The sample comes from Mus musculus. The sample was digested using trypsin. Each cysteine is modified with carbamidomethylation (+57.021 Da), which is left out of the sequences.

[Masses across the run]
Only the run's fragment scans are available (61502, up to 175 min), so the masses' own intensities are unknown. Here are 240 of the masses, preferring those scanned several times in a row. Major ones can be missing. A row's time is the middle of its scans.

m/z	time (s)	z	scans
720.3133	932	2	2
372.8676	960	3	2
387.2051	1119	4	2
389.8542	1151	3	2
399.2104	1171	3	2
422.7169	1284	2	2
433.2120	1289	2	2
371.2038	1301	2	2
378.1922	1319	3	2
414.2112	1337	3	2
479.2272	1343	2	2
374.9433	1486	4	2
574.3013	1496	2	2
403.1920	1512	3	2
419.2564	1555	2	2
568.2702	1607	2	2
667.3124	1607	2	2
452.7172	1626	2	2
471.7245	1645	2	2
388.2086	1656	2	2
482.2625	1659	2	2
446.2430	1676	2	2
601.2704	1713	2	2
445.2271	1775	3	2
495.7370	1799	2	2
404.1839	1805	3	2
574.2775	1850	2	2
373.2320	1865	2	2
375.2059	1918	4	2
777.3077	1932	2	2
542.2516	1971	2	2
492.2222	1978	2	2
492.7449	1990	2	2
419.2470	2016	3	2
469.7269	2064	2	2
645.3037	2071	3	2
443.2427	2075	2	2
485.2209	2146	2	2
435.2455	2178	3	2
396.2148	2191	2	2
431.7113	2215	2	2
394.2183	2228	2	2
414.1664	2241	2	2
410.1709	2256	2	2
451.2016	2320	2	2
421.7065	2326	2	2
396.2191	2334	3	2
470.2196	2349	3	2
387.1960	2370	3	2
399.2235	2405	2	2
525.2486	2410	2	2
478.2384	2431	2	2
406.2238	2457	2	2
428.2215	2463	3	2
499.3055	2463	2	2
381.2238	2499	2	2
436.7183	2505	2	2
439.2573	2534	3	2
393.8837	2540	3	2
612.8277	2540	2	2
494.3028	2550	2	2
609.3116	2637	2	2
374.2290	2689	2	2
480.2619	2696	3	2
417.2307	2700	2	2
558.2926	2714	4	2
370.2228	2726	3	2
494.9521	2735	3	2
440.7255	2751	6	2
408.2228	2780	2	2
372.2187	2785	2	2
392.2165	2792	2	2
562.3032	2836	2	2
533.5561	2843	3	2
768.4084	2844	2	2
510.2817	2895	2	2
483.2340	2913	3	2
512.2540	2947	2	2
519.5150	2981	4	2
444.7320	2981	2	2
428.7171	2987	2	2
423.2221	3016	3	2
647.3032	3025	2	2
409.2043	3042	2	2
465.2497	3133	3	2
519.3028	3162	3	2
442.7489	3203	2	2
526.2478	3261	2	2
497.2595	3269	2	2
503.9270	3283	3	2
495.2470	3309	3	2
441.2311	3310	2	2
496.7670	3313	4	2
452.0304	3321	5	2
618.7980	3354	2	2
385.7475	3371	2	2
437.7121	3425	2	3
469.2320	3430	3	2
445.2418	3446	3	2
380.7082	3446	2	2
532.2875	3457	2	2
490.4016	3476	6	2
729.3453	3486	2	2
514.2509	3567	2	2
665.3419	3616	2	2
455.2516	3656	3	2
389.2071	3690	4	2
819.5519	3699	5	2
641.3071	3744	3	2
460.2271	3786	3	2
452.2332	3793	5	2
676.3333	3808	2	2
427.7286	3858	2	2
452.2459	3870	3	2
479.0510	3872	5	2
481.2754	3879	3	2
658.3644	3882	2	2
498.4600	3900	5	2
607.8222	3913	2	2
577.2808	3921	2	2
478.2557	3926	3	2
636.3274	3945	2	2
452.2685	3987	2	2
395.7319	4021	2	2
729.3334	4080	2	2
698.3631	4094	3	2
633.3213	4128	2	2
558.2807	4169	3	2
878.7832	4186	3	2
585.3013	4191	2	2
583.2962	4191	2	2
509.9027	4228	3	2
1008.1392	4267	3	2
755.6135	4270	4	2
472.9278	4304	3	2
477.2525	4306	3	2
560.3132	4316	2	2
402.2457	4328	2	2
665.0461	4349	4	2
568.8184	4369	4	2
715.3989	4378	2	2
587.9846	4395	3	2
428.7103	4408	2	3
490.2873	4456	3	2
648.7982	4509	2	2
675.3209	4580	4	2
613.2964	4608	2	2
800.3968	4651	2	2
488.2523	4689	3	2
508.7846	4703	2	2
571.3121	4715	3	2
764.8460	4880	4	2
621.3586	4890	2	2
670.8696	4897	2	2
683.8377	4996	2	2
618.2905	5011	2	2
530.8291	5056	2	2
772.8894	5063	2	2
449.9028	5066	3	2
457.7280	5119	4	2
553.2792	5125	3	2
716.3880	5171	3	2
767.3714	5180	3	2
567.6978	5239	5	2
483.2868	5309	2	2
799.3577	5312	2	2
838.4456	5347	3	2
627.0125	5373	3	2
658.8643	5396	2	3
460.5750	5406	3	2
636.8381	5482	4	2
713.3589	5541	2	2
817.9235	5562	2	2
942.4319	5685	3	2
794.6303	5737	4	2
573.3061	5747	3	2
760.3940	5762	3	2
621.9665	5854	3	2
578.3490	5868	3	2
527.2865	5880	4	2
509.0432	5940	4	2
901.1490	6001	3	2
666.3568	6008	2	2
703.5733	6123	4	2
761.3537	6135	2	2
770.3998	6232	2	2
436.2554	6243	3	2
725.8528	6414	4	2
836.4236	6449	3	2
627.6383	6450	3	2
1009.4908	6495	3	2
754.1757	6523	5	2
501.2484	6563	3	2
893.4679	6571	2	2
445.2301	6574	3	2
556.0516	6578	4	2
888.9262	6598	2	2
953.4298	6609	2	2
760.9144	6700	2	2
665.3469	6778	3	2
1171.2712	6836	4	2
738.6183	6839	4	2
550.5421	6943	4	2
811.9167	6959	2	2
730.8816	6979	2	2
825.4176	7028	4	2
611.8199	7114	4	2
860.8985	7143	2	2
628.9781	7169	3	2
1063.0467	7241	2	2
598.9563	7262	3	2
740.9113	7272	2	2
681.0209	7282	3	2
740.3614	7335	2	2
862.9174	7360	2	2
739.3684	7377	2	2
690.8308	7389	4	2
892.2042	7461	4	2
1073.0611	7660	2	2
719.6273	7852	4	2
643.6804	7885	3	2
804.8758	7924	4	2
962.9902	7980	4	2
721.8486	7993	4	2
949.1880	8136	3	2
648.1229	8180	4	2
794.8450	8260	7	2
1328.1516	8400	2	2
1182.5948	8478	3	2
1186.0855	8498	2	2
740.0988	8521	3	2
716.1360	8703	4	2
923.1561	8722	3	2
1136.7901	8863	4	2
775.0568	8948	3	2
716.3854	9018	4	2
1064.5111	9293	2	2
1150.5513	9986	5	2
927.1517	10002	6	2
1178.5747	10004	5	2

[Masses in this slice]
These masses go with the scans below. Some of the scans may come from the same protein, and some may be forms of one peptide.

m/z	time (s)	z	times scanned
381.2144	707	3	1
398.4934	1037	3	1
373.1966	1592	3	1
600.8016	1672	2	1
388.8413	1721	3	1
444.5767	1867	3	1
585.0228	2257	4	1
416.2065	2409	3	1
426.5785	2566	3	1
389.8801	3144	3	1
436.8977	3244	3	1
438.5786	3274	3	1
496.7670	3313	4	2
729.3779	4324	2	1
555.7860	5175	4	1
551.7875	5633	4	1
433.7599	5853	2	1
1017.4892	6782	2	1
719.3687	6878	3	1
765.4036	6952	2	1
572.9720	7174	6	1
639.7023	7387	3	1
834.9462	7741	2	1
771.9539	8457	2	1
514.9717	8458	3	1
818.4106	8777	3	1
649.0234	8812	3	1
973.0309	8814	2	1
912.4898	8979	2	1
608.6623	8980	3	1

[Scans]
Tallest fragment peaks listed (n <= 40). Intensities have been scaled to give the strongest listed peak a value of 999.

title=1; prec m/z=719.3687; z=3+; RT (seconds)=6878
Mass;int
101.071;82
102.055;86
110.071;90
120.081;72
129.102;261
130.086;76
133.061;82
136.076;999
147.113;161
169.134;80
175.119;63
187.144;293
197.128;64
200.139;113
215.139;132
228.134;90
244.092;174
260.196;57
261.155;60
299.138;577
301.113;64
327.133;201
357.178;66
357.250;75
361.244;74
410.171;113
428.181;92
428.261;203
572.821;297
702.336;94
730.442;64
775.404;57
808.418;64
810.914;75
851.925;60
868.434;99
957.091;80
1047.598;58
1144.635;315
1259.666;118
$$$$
Match: YYTIENLDPSSHYVITLK
Conf.: 0.99
Source protein: Neogenin (Neo1, P97798)
Peak identities: 102.06 = imm. E | 110.07 = imm. H | 129.10 = y1-H2O | 130.09 = y1-NH3 | 136.08 = imm. Y | 147.11 = y1 | 187.14 = int(TI-CO) | 197.13 = int(TI-H2O) | 200.14 = int(NL-CO) | 215.14 = int(TI) | 228.13 = int(NL) | 244.09 = int(EN) | 260.20 = y2 | 299.14 = a2 | 327.13 = b2 | 357.18 = int(IEN) | 361.24 = y3 | 410.17 = b3-H2O | 428.18 = b3 | 428.26 = y7-H2O++ | 572.82 = y10++ | 808.42 = y14++ | 1144.64 = y10 | 1259.67 = y11

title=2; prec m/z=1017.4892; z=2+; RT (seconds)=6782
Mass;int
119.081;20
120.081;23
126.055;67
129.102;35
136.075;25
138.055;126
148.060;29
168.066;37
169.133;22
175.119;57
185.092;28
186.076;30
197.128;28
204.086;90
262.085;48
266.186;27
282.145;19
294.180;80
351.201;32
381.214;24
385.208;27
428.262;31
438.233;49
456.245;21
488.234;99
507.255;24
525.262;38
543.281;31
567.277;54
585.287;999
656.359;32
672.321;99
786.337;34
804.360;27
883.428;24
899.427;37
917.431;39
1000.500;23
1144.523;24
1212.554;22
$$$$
Match: TCPSISSAISSAVTSPPVGSE
Conf.: 0.90
Source protein: Calcium-transporting ATPase (Atp2b4, F7AAP4)
Peak identities: 148.06 = y1 | 169.13 = int(PV-CO) | 185.09 = int(PS) | 197.13 = int(PV) | 262.09 = b2 | 282.15 = int(SPP) | 294.18 = int(PPV) | 351.20 = int(PPVG) | 381.21 = int(SPPV) | 385.21 = int(PSIS) | 438.23 = int(PPVGS) | 488.23 = y5 | 567.28 = y6-H2O | 585.29 = y6 | 672.32 = y7 | 786.34 = b8-H2O | 804.36 = b8 | 899.43 = b9-H2O | 917.43 = b9 | 1144.52 = b12-H2O

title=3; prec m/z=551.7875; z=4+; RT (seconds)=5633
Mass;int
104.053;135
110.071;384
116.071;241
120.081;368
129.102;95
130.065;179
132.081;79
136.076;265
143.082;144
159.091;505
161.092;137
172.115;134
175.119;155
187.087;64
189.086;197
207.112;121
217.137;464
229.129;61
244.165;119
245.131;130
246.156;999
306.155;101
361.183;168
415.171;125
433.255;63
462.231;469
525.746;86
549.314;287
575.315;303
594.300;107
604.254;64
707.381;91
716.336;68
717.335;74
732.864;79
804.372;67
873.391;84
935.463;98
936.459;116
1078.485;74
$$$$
Match: MLINQHTLLFGGDTNPAHPK
Conf.: 0.60
Source protein: [Pyruvate dehydrogenase (acetyl-transferring)] kinase isozyme 3, mitochondrial (Pdk3, Q922H2), if the peptide is right
Peak identities: 104.05 = imm. M | 110.07 = imm. H | 120.08 = imm. F | 129.10 = y1-H2O | 217.14 = a2 | 244.17 = y2 | 245.13 = b2 | 306.16 = int(PAH) | 549.31 = y5 | 936.46 = y9

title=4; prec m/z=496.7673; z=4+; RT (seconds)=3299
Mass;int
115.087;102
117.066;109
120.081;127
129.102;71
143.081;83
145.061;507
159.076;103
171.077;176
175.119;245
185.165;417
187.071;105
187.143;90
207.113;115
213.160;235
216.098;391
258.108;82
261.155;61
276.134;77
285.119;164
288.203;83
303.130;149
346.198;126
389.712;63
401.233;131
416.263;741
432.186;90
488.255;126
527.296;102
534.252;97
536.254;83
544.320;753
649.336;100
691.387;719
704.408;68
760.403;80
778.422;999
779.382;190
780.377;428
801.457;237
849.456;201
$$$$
Match: no reliable match

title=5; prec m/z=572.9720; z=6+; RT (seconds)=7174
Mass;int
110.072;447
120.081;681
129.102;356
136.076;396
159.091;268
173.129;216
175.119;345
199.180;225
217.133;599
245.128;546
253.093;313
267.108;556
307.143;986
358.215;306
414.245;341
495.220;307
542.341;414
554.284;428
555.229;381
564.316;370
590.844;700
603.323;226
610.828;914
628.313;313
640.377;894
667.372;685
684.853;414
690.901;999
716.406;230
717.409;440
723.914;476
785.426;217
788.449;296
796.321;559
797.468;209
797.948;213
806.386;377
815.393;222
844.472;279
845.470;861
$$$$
Match: NELHSALQHPQLCTLPFLILANHQDKPAAR
Conf.: 0.90
Source protein: ADP-ribosylation factor-like protein 15 (Arl15, Q8BGR6)
Peak identities: 110.07 = imm. H | 120.08 = imm. F | 175.12 = y1 | 358.22 = int(LPF) | 414.25 = y4 | 542.34 = y5 | 554.28 = y10++ | 564.32 = y15+++ | 610.83 = y11++ | 628.31 = b11++ | 667.37 = y12++ | 684.85 = b12++ | 723.91 = y13++ | 785.43 = y7 | 806.39 = b14-H2O++ | 815.39 = b14++

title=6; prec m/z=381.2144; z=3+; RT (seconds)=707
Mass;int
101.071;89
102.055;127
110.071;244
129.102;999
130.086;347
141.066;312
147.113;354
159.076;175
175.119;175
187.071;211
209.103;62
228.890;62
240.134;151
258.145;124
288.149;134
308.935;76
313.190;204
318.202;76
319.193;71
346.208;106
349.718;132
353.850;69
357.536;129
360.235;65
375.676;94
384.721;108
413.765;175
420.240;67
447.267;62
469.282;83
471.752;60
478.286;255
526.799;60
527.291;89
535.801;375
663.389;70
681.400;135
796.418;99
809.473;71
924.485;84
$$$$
Match: ADEKRPVAQK
Conf.: 0.99
Source protein: Phosphatidylinositol 4-phosphate 5-kinase type-1 gamma (Pip5k1c, O70161)
Peak identities: 101.07 = imm. Q | 102.06 = imm. E | 129.10 = y1-H2O | 130.09 = y1-NH3 | 147.11 = y1 | 159.08 = a2 | 187.07 = b2 | 258.15 = y2-NH3 | 319.19 = y8+++ | 346.21 = y3 | 349.72 = y6++ | 357.54 = y9+++ | 413.77 = y7++ | 469.28 = y8-H2O++ | 478.29 = y8++ | 526.80 = y9-H2O++ | 527.29 = y9-NH3++ | 535.80 = y9++ | 681.40 = y6-NH3

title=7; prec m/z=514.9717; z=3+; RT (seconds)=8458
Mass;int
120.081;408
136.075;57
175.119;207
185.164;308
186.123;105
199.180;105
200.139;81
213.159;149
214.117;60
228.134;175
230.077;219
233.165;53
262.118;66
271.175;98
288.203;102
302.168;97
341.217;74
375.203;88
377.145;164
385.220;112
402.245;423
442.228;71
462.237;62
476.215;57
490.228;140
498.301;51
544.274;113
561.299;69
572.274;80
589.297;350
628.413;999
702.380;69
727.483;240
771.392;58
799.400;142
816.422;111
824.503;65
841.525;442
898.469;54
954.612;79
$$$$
Match: VLDNFLNVLINIR
Conf.: 0.99
Source protein: [Pyruvate dehydrogenase (acetyl-transferring)] kinase isozyme 3, mitochondrial (Pdk3, Q922H2)
Peak identities: 120.08 = imm. F | 175.12 = y1 | 185.16 = a2 | 186.12 = int(NV-CO) | 200.14 = int(LN-CO) | 213.16 = b2 | 214.12 = int(NV) | 228.13 = int(LN) | 230.08 = int(DN) | 262.12 = int(NF) | 271.18 = y2-NH3 | 288.20 = y2 | 341.22 = int(LIN) | 375.20 = int(NFL) | 377.15 = int(DNF) | 385.22 = y3-NH3 | 402.25 = y3 | 442.23 = b4 | 490.23 = int(LDNF) | 498.30 = y4-NH3 | 561.30 = a5 | 572.27 = b5-NH3 | 589.30 = b5 | 628.41 = y5 | 702.38 = b6 | 727.48 = y6 | 799.40 = b7-NH3 | 816.42 = b7 | 824.50 = y7-NH3 | 841.53 = y7 | 898.47 = b8-NH3 | 954.61 = y8

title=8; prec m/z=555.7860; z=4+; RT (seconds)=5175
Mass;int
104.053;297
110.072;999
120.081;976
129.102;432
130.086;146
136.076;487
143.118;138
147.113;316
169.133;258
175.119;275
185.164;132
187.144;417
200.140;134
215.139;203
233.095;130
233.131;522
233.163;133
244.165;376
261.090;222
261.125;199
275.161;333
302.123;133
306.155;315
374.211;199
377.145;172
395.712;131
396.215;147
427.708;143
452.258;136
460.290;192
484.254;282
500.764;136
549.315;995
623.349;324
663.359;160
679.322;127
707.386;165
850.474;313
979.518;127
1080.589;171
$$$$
Match: M(+15.99)LINQHTLLFGGDTNPAHPK
Conf.: 0.99
Source protein: [Pyruvate dehydrogenase (acetyl-transferring)] kinase isozyme 3, mitochondrial (Pdk3, Q922H2)
Peak identities: 104.05 = imm. M | 110.07 = imm. H | 120.08 = imm. F | 129.10 = y1-H2O | 130.09 = y1-NH3 | 147.11 = y1 | 187.14 = int(TL-CO) | 215.14 = int(TL) | 233.13 = a2 | 244.17 = y2 | 261.13 = b2 | 275.16 = y5++ | 306.16 = int(PAH) | 374.21 = b3 | 377.15 = int(FGGD) | 427.71 = b7++ | 452.26 = y4 | 484.25 = b8++ | 549.32 = y5 | 663.36 = y6 | 1080.59 = b9

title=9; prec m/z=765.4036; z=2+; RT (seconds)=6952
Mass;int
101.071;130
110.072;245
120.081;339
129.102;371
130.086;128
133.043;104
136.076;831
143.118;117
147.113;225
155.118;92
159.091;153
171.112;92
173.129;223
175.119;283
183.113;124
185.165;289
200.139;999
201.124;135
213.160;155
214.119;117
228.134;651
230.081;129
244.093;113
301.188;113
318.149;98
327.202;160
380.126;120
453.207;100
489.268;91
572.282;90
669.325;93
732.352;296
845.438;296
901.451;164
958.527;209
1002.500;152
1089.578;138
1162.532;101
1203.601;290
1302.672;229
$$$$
Match: NIVNMLINENEVK
Conf.: 0.99
Source protein: Disheveled-associated activator of morphogenesis 2 (Daam2, Q80U19)
Peak identities: 129.10 = y1-H2O | 130.09 = y1-NH3 | 147.11 = y1 | 185.17 = int(IV-CO) | 200.14 = a2 | 213.16 = int(IV) | 214.12 = int(VN) | 228.13 = b2 | 244.09 = int(NE) | 327.20 = b3 | 489.27 = y4 | 572.28 = b5 | 732.35 = y6 | 845.44 = y7 | 958.53 = y8 | 1203.60 = y10 | 1302.67 = y11

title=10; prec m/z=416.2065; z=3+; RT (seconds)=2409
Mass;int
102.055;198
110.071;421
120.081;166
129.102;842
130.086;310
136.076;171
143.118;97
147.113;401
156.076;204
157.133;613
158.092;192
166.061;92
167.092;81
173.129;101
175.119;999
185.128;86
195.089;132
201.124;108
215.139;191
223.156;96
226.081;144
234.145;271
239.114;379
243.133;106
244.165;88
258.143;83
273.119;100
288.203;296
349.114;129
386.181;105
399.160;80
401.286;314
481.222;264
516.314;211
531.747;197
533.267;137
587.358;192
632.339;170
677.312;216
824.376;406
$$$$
Match: ALTHFGEQESK
Conf.: 0.99
Source protein: Disheveled-associated activator of morphogenesis 2 (Daam2, Q80U19)
Peak identities: 102.06 = imm. E | 110.07 = imm. H | 120.08 = imm. F | 129.10 = y1-H2O | 130.09 = y1-NH3 | 147.11 = y1 | 157.13 = a2 | 185.13 = b2 | 234.15 = y2 | 386.18 = int(THF) | 481.22 = y8++ | 531.75 = y9++ | 677.31 = y6 | 824.38 = y7

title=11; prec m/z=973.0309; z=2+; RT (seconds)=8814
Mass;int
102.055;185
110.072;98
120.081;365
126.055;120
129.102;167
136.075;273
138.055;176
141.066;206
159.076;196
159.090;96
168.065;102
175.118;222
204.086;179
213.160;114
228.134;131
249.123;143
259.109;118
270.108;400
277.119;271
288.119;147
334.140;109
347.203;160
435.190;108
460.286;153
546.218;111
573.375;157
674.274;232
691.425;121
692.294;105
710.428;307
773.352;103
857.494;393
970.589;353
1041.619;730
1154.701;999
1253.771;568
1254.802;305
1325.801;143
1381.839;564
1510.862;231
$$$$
Match: GTEFEGAVIALFHLLATR
Conf.: 0.99
Source protein: Protein transport protein Sec61 subunit alpha isoform 2 (Sec61a2, Q9JLR1)
Peak identities: 102.06 = imm. E | 110.07 = imm. H | 120.08 = imm. F | 141.07 = b2-H2O | 159.08 = b2 | 175.12 = y1 | 213.16 = int(VI) | 228.13 = int(GAV) | 249.12 = int(EF-CO) | 259.11 = int(EF-H2O) | 270.11 = b3-H2O | 277.12 = int(EF) | 288.12 = b3 | 334.14 = int(FEG) | 347.20 = y3 | 435.19 = b4 | 460.29 = y4 | 546.22 = b5-H2O | 573.38 = y5 | 674.27 = b7-H2O | 691.43 = y13++ | 692.29 = b7 | 710.43 = y6 | 773.35 = b8-H2O | 857.49 = y7 | 970.59 = y8 | 1041.62 = y9 | 1154.70 = y10 | 1253.77 = y11 | 1381.84 = y13 | 1510.86 = y14

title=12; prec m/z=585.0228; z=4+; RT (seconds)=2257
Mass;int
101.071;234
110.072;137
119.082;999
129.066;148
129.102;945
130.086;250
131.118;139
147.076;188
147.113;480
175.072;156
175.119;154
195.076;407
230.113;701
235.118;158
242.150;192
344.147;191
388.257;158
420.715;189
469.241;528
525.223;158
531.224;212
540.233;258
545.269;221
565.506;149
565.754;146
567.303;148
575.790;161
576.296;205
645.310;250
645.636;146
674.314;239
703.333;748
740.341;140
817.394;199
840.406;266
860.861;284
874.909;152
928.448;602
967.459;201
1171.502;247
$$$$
Match: TQSSGQDGRPQEEPHAEDLQK
Conf.: 0.90
Source protein: Phosphatidylinositol 4-phosphate 5-kinase type-1 gamma (Pip5k1c, O70161)
Peak identities: 101.07 = imm. Q | 110.07 = imm. H | 129.10 = y1-H2O | 130.09 = y1-NH3 | 147.08 = int(SS-CO) | 147.11 = y1 | 175.07 = int(SS) | 230.11 = b2 | 235.12 = int(PH) | 242.15 = int(LQ) | 388.26 = y3 | 420.72 = y7++ | 469.24 = y8++ | 545.27 = y14+++ | 645.31 = y17+++ | 674.31 = y18+++ | 703.33 = y19+++ | 740.34 = b14-H2O++ | 817.39 = y14++ | 840.41 = y7 | 874.91 = y15++ | 967.46 = y17++

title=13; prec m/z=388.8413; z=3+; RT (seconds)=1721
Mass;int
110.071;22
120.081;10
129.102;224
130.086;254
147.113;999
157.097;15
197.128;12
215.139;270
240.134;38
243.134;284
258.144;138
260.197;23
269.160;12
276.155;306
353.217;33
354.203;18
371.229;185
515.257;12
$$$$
Match: no peptide assigned

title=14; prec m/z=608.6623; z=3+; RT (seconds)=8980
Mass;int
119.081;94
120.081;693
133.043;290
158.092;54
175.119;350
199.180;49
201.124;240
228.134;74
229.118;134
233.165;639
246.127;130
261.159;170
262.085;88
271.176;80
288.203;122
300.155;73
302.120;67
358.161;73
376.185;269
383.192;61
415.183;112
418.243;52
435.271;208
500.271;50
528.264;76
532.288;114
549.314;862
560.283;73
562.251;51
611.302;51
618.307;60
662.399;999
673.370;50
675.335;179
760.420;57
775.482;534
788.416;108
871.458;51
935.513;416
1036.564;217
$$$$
Match: FIDLEGLTCLLNFLR
Conf.: 0.99
Source protein: Disheveled-associated activator of morphogenesis 2 (Daam2, Q80U19)
Peak identities: 120.08 = imm. F | 133.04 = imm. C(cam) | 158.09 = y1-NH3 | 175.12 = y1 | 201.12 = int(ID-CO) | 228.13 = int(LN) | 229.12 = int(ID) | 233.17 = a2 | 261.16 = b2 | 262.09 = int(TC) | 271.18 = y2-NH3 | 288.20 = y2 | 300.16 = int(LEG) | 358.16 = int(DLE) | 376.19 = b3 | 415.18 = int(DLEG) | 418.24 = y3-NH3 | 435.27 = y3 | 532.29 = y4-NH3 | 549.31 = y4 | 618.31 = b5 | 662.40 = y5 | 675.34 = b6 | 760.42 = a7 | 775.48 = y6 | 788.42 = b7 | 871.46 = b8-H2O | 935.51 = y7 | 1036.56 = y8

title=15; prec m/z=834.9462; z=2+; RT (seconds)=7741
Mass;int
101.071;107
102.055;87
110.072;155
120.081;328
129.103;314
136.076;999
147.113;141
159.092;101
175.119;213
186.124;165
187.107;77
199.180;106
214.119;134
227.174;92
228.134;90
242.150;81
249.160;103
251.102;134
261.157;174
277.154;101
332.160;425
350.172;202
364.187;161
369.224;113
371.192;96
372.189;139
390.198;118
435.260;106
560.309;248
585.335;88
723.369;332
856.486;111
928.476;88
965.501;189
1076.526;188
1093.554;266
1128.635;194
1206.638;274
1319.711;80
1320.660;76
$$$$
Match: VSYLLQEIYGIENK
Conf.: 0.99
Source protein: E3 ubiquitin-protein ligase MGRN1 (Mgrn1, Q9D074) (or a close relative)
Peak identities: 101.07 = imm. Q | 102.06 = imm. E | 129.10 = y1-H2O | 136.08 = imm. Y | 147.11 = y1 | 187.11 = b2 | 199.18 = int(LL-CO) | 227.17 = int(LL) | 242.15 = int(LQ) | 249.16 = int(YL-CO) | 251.10 = int(SY) | 261.16 = y2 | 277.15 = int(YL) | 332.16 = b3-H2O | 350.17 = b3 | 364.19 = int(SYL) | 371.19 = int(LQE) | 372.19 = y3-H2O | 390.20 = y3 | 560.31 = y5 | 723.37 = y6 | 965.50 = y8 | 1076.53 = y9-NH3 | 1093.55 = y9 | 1206.64 = y10 | 1319.71 = y11

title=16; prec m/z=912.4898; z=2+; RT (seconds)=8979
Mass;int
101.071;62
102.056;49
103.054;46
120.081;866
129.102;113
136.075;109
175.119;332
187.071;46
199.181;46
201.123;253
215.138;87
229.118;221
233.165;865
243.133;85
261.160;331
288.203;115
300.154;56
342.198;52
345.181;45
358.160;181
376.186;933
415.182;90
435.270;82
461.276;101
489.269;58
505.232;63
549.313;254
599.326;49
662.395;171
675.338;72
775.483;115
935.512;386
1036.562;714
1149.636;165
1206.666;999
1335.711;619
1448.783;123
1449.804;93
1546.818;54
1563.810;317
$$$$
Same neutral mass as scan 14, in a different charge state and at about the same time. Shared peaks include scan 14's y1, y2, y3, y4, y5, y6, y7 and y8.
Match: FIDLEGLTCLLNFLR
Conf.: 0.99
Source protein: Disheveled-associated activator of morphogenesis 2 (Daam2, Q80U19)
Peak identities: 102.06 = imm. E | 120.08 = imm. F | 175.12 = y1 | 187.07 = int(EG) | 201.12 = int(ID-CO) | 215.14 = int(LT) | 229.12 = int(ID) | 233.17 = a2 | 243.13 = int(LE) | 261.16 = b2 | 288.20 = y2 | 300.15 = int(LEG) | 358.16 = int(DLE) | 376.19 = b3 | 415.18 = int(DLEG) | 435.27 = y3 | 461.28 = a4 | 489.27 = b4 | 549.31 = y4 | 662.40 = y5 | 675.34 = b6 | 775.48 = y6 | 935.51 = y7 | 1036.56 = y8 | 1149.64 = y9 | 1206.67 = y10 | 1335.71 = y11 | 1448.78 = y12 | 1563.81 = y13

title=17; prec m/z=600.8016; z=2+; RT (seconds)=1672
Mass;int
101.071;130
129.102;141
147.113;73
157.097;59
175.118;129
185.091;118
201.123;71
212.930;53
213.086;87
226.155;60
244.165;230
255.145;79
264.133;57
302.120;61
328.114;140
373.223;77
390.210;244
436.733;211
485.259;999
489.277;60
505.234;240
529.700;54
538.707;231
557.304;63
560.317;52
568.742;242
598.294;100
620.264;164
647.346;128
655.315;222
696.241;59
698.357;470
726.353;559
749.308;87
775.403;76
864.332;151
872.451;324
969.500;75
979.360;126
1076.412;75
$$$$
Match: SGSPPQSAGASVR
Conf.: 0.99
Source protein: Neogenin (Neo1, P97798)
Peak identities: 101.07 = imm. Q | 175.12 = y1 | 436.73 = y9++ | 485.26 = y10++ | 489.28 = y5 | 560.32 = y6 | 647.35 = y7 | 775.40 = y8 | 872.45 = y9 | 969.50 = y10
Probable second peptide in the scan: RPGATDGAPDDEDDGASR (3+, m/z 601.26): 390.21 = y4 | 505.23 = y5 | 598.29 = b6 | 620.26 = y6 | 655.32 = b7 | 726.35 = b8 | 749.31 = y7 | 864.33 = y8 | 979.36 = y9 | 1076.41 = y10

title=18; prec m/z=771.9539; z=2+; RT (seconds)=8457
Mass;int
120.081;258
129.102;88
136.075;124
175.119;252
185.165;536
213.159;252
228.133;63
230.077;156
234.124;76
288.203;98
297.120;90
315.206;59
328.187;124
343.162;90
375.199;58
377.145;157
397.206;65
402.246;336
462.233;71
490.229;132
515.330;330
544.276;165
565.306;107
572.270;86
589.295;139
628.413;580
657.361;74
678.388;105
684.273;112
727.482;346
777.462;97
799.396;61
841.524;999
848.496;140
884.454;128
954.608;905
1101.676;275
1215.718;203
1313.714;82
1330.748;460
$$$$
The same neutral mass as scan 7, at another charge and at about the same time. Recurring here: scan 7's b5, y1, y2, y3, y5, y6, y7 and y8.
Match: VLDNFLNVLINIR
Conf.: 0.99
Source protein: [Pyruvate dehydrogenase (acetyl-transferring)] kinase isozyme 3, mitochondrial (Pdk3, Q922H2)
Peak identities: 120.08 = imm. F | 175.12 = y1 | 185.17 = a2 | 213.16 = b2 | 228.13 = int(LN) | 230.08 = int(DN) | 288.20 = y2 | 328.19 = b3 | 343.16 = int(LDN) | 375.20 = int(NFL) | 377.15 = int(DNF) | 402.25 = y3 | 490.23 = int(LDNF) | 515.33 = y4 | 572.27 = b5-NH3 | 589.30 = b5 | 628.41 = y5 | 657.36 = y11-NH3++ | 727.48 = y6 | 799.40 = b7-NH3 | 841.52 = y7 | 954.61 = y8 | 1101.68 = y9 | 1215.72 = y10 | 1313.71 = y11-NH3 | 1330.75 = y11

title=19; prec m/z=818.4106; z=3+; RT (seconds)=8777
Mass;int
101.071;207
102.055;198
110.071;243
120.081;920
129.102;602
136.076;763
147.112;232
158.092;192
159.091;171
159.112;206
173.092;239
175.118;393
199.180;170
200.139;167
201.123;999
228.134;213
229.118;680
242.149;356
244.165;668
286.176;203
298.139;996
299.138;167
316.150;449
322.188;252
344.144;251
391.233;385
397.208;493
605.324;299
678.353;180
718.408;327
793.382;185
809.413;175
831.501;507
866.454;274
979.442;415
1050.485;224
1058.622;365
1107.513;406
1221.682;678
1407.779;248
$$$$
Match: TAIMSFINAVLNAGAGEDNLEFR
Conf.: 0.90
Source protein: Disheveled-associated activator of morphogenesis 2 (Daam2, Q80U19)
Peak identities: 102.06 = imm. E | 120.08 = imm. F | 158.09 = y1-NH3 | 173.09 = b2 | 175.12 = y1 | 286.18 = b3 | 322.19 = y2 | 678.35 = y5 | 793.38 = y6 | 979.44 = y8 | 1050.49 = y9 | 1107.51 = y10
Probable second peptide in the scan: DLSVYNLLLDVFPK (2+, m/z 818.45): 147.11 = y1 | 229.12 = b2 | 244.17 = y2 | 316.15 = b3 | 391.23 = y3 | 605.32 = y5 | 718.41 = y6 | 831.50 = y7 | 1058.62 = y9 | 1221.68 = y10 | 1407.78 = y12

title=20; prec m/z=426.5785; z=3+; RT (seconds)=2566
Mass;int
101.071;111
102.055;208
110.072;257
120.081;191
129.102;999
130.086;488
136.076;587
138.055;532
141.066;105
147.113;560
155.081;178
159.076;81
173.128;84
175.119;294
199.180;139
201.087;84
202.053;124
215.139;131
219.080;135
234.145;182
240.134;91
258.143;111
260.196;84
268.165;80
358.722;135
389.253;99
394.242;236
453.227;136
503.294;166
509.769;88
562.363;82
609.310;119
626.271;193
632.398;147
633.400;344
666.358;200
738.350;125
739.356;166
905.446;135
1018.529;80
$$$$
Match: RKYQEAELLK
Conf.: 0.90
Source protein: Stathmin-4 (Stmn4, P63042)
Peak identities: 101.07 = imm. Q | 102.06 = imm. E | 129.10 = y1-H2O | 130.09 = y1-NH3 | 136.08 = imm. Y | 147.11 = y1 | 260.20 = y2 | 453.23 = b7++ | 509.77 = b8++ | 905.45 = b7 | 1018.53 = b8

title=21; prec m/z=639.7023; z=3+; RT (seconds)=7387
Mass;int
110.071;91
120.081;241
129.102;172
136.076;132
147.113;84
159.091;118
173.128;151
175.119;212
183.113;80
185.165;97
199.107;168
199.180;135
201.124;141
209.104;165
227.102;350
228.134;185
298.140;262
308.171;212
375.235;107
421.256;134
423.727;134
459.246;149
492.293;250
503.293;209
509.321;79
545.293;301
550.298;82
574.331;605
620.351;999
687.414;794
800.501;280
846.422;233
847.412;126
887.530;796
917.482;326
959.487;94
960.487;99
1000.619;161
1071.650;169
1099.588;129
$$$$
Match: AHVLAQPEAISIIAQSLR
Conf.: 0.99
Source protein: Disheveled-associated activator of morphogenesis 2 (Daam2, Q80U19)
Peak identities: 110.07 = imm. H | 173.13 = int(IS-CO) | 175.12 = y1 | 183.11 = int(IS-H2O) | 199.11 = int(PE-CO) | 201.12 = int(IS) | 209.10 = b2 | 227.10 = int(PE) | 298.14 = int(PEA) | 308.17 = b3 | 375.24 = y3 | 421.26 = b4 | 423.73 = b8++ | 459.25 = b9++ | 492.29 = b5 | 503.29 = y4 | 550.30 = b11-H2O++ | 574.33 = y5 | 620.35 = b6 | 687.41 = y6 | 800.50 = y7 | 887.53 = y8 | 917.48 = b9 | 1000.62 = y9 | 1071.65 = y10 | 1099.59 = b11-H2O

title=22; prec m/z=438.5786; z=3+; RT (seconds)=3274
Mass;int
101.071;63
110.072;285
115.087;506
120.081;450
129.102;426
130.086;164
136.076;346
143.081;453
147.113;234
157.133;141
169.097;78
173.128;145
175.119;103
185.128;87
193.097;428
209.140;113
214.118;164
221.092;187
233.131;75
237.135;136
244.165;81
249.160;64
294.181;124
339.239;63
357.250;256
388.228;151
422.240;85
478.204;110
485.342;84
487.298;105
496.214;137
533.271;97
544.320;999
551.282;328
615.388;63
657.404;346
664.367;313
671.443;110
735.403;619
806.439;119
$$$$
Match: HVDGSFSVKPLK
Conf.: 0.99
Source protein: E3 ubiquitin-protein ligase MGRN1 (Mgrn1, Q9D074)
Peak identities: 110.07 = imm. H | 120.08 = imm. F | 129.10 = y1-H2O | 130.09 = y1-NH3 | 147.11 = y1 | 209.14 = a2 | 237.14 = b2 | 339.24 = y3-H2O | 357.25 = y3 | 478.20 = b5-H2O | 485.34 = y4 | 496.21 = b5 | 671.44 = y6
Probable second peptide in the scan: AAALEQFK (2+, m/z 439.24): 143.08 = b2 | 214.12 = b3 | 294.18 = y2 | 422.24 = y3 | 551.28 = y4 | 664.37 = y5 | 735.40 = y6 | 806.44 = y7

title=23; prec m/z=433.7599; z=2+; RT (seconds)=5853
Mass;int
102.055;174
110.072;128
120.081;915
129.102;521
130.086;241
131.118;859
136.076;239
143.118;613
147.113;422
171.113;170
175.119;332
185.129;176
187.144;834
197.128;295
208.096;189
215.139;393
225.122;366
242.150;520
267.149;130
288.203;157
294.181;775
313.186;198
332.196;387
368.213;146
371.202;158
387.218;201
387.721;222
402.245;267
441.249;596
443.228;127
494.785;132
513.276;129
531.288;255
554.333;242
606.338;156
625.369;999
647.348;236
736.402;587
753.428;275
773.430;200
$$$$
Match: LQALFFK
Conf.: 0.99
Source protein: Disheveled-associated activator of morphogenesis 2 (Daam2, Q80U19)
Peak identities: 120.08 = imm. F | 129.10 = y1-H2O | 130.09 = y1-NH3 | 147.11 = y1 | 185.13 = int(AL) | 225.12 = b2-NH3 | 242.15 = b2 | 294.18 = y2 | 313.19 = b3 | 332.20 = int(ALF) | 441.25 = y3 | 554.33 = y4 | 625.37 = y5 | 736.40 = y6-NH3 | 753.43 = y6

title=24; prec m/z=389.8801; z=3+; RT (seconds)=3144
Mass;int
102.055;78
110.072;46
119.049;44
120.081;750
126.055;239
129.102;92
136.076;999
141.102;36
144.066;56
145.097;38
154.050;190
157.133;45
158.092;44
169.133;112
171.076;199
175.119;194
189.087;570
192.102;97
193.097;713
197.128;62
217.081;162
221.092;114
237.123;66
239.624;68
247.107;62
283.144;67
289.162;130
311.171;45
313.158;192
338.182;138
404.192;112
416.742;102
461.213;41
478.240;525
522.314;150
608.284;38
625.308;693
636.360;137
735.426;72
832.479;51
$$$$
Match: YTAPVNPHLR
Conf.: 0.99
Source protein: MAM domain-containing glycosylphosphatidylinositol anchor protein 2 (Mdga2, Q3UV20)
Peak identities: 110.07 = imm. H | 136.08 = imm. Y | 158.09 = y1-NH3 | 175.12 = y1 | 237.12 = a2 | 247.11 = b2-H2O | 311.17 = int(PVN) | 416.74 = y7++ | 522.31 = y4 | 636.36 = y5 | 735.43 = y6 | 832.48 = y7

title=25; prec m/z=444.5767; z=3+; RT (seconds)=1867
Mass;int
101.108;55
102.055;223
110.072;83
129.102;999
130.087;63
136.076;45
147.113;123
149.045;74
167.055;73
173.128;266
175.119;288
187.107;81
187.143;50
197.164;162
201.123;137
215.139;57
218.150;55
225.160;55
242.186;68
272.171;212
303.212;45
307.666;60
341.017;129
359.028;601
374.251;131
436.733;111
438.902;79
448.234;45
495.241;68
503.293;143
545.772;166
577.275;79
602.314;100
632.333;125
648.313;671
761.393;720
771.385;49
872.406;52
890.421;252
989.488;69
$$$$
Match: KLTVEEEEAKR
Conf.: 0.99
Source protein: Sodium/calcium exchanger 3 (Slc8a3, S4R2P9)
Peak identities: 101.11 = a1 | 102.06 = imm. E | 175.12 = y1 | 225.16 = b2-NH3 | 242.19 = b2 | 303.21 = y2 | 307.67 = y5-H2O++ | 374.25 = y3 | 438.90 = precursor-NH3+++ | 503.29 = y4 | 545.77 = y9++ | 602.31 = y10++ | 632.33 = y5 | 872.41 = y7-H2O | 890.42 = y7 | 989.49 = y8
Probable second peptide in the scan: KLAECIR (2+, m/z 445.25): 448.23 = y3 | 577.28 = y4 | 648.31 = y5 | 761.39 = y6

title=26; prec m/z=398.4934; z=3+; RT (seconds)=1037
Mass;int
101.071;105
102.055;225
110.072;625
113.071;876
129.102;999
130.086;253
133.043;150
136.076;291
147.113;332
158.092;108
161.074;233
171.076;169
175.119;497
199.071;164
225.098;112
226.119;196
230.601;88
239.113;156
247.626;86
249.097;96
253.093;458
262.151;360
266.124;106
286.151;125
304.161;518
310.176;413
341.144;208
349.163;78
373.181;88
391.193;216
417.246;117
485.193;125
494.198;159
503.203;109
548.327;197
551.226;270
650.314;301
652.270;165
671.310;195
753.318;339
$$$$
Match: GMDHTTCESR
Conf.: 0.99
Source protein: Disheveled-associated activator of morphogenesis 2 (Daam2, Q80U19)
Peak identities: 102.06 = imm. E | 110.07 = imm. H | 133.04 = imm. C(cam) | 158.09 = y1-NH3 | 161.07 = a2 | 175.12 = y1 | 262.15 = y2 | 373.18 = y3-H2O | 391.19 = y3 | 494.20 = y8-H2O++ | 503.20 = y8++ | 551.23 = y4 | 652.27 = y5 | 753.32 = y6

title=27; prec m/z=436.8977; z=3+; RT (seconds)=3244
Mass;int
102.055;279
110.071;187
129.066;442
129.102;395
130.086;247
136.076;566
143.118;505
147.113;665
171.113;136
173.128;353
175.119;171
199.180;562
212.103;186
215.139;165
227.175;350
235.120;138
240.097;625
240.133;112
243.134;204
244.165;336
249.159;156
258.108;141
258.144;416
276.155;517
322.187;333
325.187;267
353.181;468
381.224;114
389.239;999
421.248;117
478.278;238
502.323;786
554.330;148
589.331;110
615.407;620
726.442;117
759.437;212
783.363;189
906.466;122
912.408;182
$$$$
Match: GIIIETEGDHPK
Conf.: 0.99
Source protein: Sodium/calcium exchanger 3 (Slc8a3, S4R2P9)
Peak identities: 102.06 = imm. E | 110.07 = imm. H | 129.10 = y1-H2O | 130.09 = y1-NH3 | 143.12 = a2 | 147.11 = y1 | 171.11 = b2 | 244.17 = y2 | 381.22 = y3 | 783.36 = y7 | 912.41 = y8

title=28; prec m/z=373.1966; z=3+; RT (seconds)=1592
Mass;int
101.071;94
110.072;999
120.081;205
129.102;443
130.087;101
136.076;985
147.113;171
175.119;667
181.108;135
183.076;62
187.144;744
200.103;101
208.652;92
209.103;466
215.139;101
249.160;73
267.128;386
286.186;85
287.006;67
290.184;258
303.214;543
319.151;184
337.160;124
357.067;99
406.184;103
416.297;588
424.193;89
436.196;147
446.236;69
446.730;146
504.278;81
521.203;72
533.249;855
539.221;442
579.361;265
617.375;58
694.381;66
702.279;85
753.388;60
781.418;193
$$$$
Match: HAQSDYLKR
Conf.: 0.99
Source protein: Syntaxin-16 (Stx16, Q8BVI5)
Peak identities: 101.07 = imm. Q | 110.07 = imm. H | 136.08 = imm. Y | 175.12 = y1 | 181.11 = a2 | 200.10 = int(AQ) | 208.65 = y3++ | 209.10 = b2 | 286.19 = y2-NH3 | 290.18 = y4++ | 303.21 = y2 | 319.15 = b3-H2O | 337.16 = b3 | 406.18 = b4-H2O | 416.30 = y3 | 424.19 = b4 | 446.24 = y7-H2O++ | 446.73 = y7-NH3++ | 539.22 = b5 | 579.36 = y4 | 694.38 = y5 | 702.28 = b6 | 781.42 = y6

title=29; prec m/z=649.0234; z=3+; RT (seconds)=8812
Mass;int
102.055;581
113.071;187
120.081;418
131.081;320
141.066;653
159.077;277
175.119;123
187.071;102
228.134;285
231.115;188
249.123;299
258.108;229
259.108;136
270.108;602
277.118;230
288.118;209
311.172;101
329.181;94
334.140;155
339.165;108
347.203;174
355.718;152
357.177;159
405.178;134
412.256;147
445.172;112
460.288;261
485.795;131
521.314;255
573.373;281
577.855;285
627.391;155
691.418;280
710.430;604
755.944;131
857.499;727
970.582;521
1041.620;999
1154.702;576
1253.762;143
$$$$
The same neutral mass as scan 11, in a different charge state and at about the same time. Shared peaks include scan 11's y5, y6, y7, y8, y9, y10, y11 and y13++.
Match: GTEFEGAVIALFHLLATR
Conf.: 0.99
Source protein: Protein transport protein Sec61 subunit alpha isoform 2 (Sec61a2, Q9JLR1)
Peak identities: 102.06 = imm. E | 120.08 = imm. F | 131.08 = a2 | 141.07 = b2-H2O | 159.08 = b2 | 175.12 = y1 | 187.07 = int(EG) | 228.13 = int(GAV) | 249.12 = int(EF-CO) | 258.11 = int(EGA) | 259.11 = int(EF-H2O) | 270.11 = b3-H2O | 277.12 = int(EF) | 288.12 = b3 | 334.14 = int(FEG) | 347.20 = y3 | 355.72 = y6++ | 357.18 = int(EGAV) | 405.18 = int(FEGA) | 460.29 = y4 | 485.80 = y8++ | 521.31 = y9++ | 573.37 = y5 | 577.86 = y10++ | 627.39 = y11++ | 691.42 = y13++ | 710.43 = y6 | 755.94 = y14++ | 857.50 = y7 | 970.58 = y8 | 1041.62 = y9 | 1154.70 = y10 | 1253.76 = y11

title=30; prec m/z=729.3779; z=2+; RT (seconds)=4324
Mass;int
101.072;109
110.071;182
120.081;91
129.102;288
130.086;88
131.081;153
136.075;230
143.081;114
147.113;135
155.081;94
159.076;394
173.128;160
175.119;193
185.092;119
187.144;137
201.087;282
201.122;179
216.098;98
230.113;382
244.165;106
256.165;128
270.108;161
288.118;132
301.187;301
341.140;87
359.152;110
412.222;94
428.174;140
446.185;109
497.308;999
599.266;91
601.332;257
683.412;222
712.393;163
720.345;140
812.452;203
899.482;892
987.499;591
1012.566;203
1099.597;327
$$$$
Match: SAAESISESVPVGPK
Conf.: 0.99
Source protein: Ubiquitin carboxyl-terminal hydrolase 5 (Usp5, P56399)
Peak identities: 129.10 = y1-H2O | 130.09 = y1-NH3 | 131.08 = a2 | 143.08 = int(AA) | 147.11 = y1 | 155.08 = int(GP) | 159.08 = b2 | 173.13 = int(SI-CO) | 201.09 = int(AE) | 201.12 = int(SI) | 230.11 = b3 | 244.17 = y2 | 270.11 = int(AES-H2O) | 288.12 = int(AES) | 301.19 = y3 | 359.15 = b4 | 428.17 = b5-H2O | 446.19 = b5 | 497.31 = y5 | 683.41 = y7 | 812.45 = y8 | 899.48 = y9 | 1012.57 = y10 | 1099.60 = y11

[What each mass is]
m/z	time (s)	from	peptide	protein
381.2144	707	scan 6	ADEKRPVAQK	Pip5k1c
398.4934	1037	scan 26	GMDHTTCESR	Daam2
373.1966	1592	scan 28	HAQSDYLKR	Stx16
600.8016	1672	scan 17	SGSPPQSAGASVR	Neo1
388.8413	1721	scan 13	not assigned	-
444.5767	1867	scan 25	KLTVEEEEAKR	Slc8a3
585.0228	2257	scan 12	TQSSGQDGRPQEEPHAEDLQK	Pip5k1c
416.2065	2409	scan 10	ALTHFGEQESK	Daam2
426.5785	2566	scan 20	RKYQEAELLK	Stmn4
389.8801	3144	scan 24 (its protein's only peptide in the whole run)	YTAPVNPHLR	Mdga2 (rests on one peptide)
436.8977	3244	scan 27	GIIIETEGDHPK	Slc8a3
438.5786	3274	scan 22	HVDGSFSVKPLK	Mgrn1
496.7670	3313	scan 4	not assigned	-
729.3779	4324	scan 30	SAAESISESVPVGPK	Usp5
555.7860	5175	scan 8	M(+15.99)LINQHTLLFGGDTNPAHPK	Pdk3
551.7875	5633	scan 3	MLINQHTLLFGGDTNPAHPK (uncertain)	Pdk3, if the peptide is right
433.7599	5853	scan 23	LQALFFK	Daam2
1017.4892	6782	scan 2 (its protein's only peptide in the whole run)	TCPSISSAISSAVTSPPVGSE	Atp2b4 (rests on one peptide)
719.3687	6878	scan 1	YYTIENLDPSSHYVITLK	Neo1
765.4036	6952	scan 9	NIVNMLINENEVK	Daam2
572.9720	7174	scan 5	NELHSALQHPQLCTLPFLILANHQDKPAAR	Arl15
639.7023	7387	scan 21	AHVLAQPEAISIIAQSLR	Daam2
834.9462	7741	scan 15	VSYLLQEIYGIENK	Mgrn1 (or a close relative)
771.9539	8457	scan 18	VLDNFLNVLINIR	Pdk3
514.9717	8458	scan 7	VLDNFLNVLINIR	Pdk3
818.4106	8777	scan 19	TAIMSFINAVLNAGAGEDNLEFR	Daam2
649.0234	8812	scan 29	GTEFEGAVIALFHLLATR	Sec61a2
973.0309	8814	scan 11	GTEFEGAVIALFHLLATR	Sec61a2
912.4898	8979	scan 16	FIDLEGLTCLLNFLR	Daam2
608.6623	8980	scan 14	FIDLEGLTCLLNFLR	Daam2

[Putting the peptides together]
- Scans 1 and 17: 2 peptides of Neogenin (Neo1, P97798). These scans cover residues 47-59 and 824-841 of its 1492 residues.
- Scans 6 and 12: 2 peptides of Phosphatidylinositol 4-phosphate 5-kinase type-1 gamma (Pip5k1c, O70161). These scans cover residues 342-351 and 552-572 of its 661 residues.
- Scans 7, 8 and 18: 2 peptides of [Pyruvate dehydrogenase (acetyl-transferring)] kinase isozyme 3, mitochondrial (Pdk3, Q922H2). These scans cover residues 104-116 and 163-182 of its 415 residues. Scan 3 may belong here too.
- Scans 9, 10, 14, 16, 19, 21, 23 and 26: 7 peptides of Disheveled-associated activator of morphogenesis 2 (Daam2, Q80U19). These scans cover residues 148-172, 192-209, 275-297, 430-442, 807-813 and 989-999 of its 1115 residues.
- Scans 15 and 22: 2 peptides of E3 ubiquitin-protein ligase MGRN1 (Mgrn1, Q9D074). These scans cover residues 227-238 and 246-259 of its 532 residues. 1 of the peptides could also come from a close relative.
- Scans 25 and 27: 2 peptides of Sodium/calcium exchanger 3 (Slc8a3, S4R2P9). These scans cover residues 272-283 and 642-652 of its 928 residues.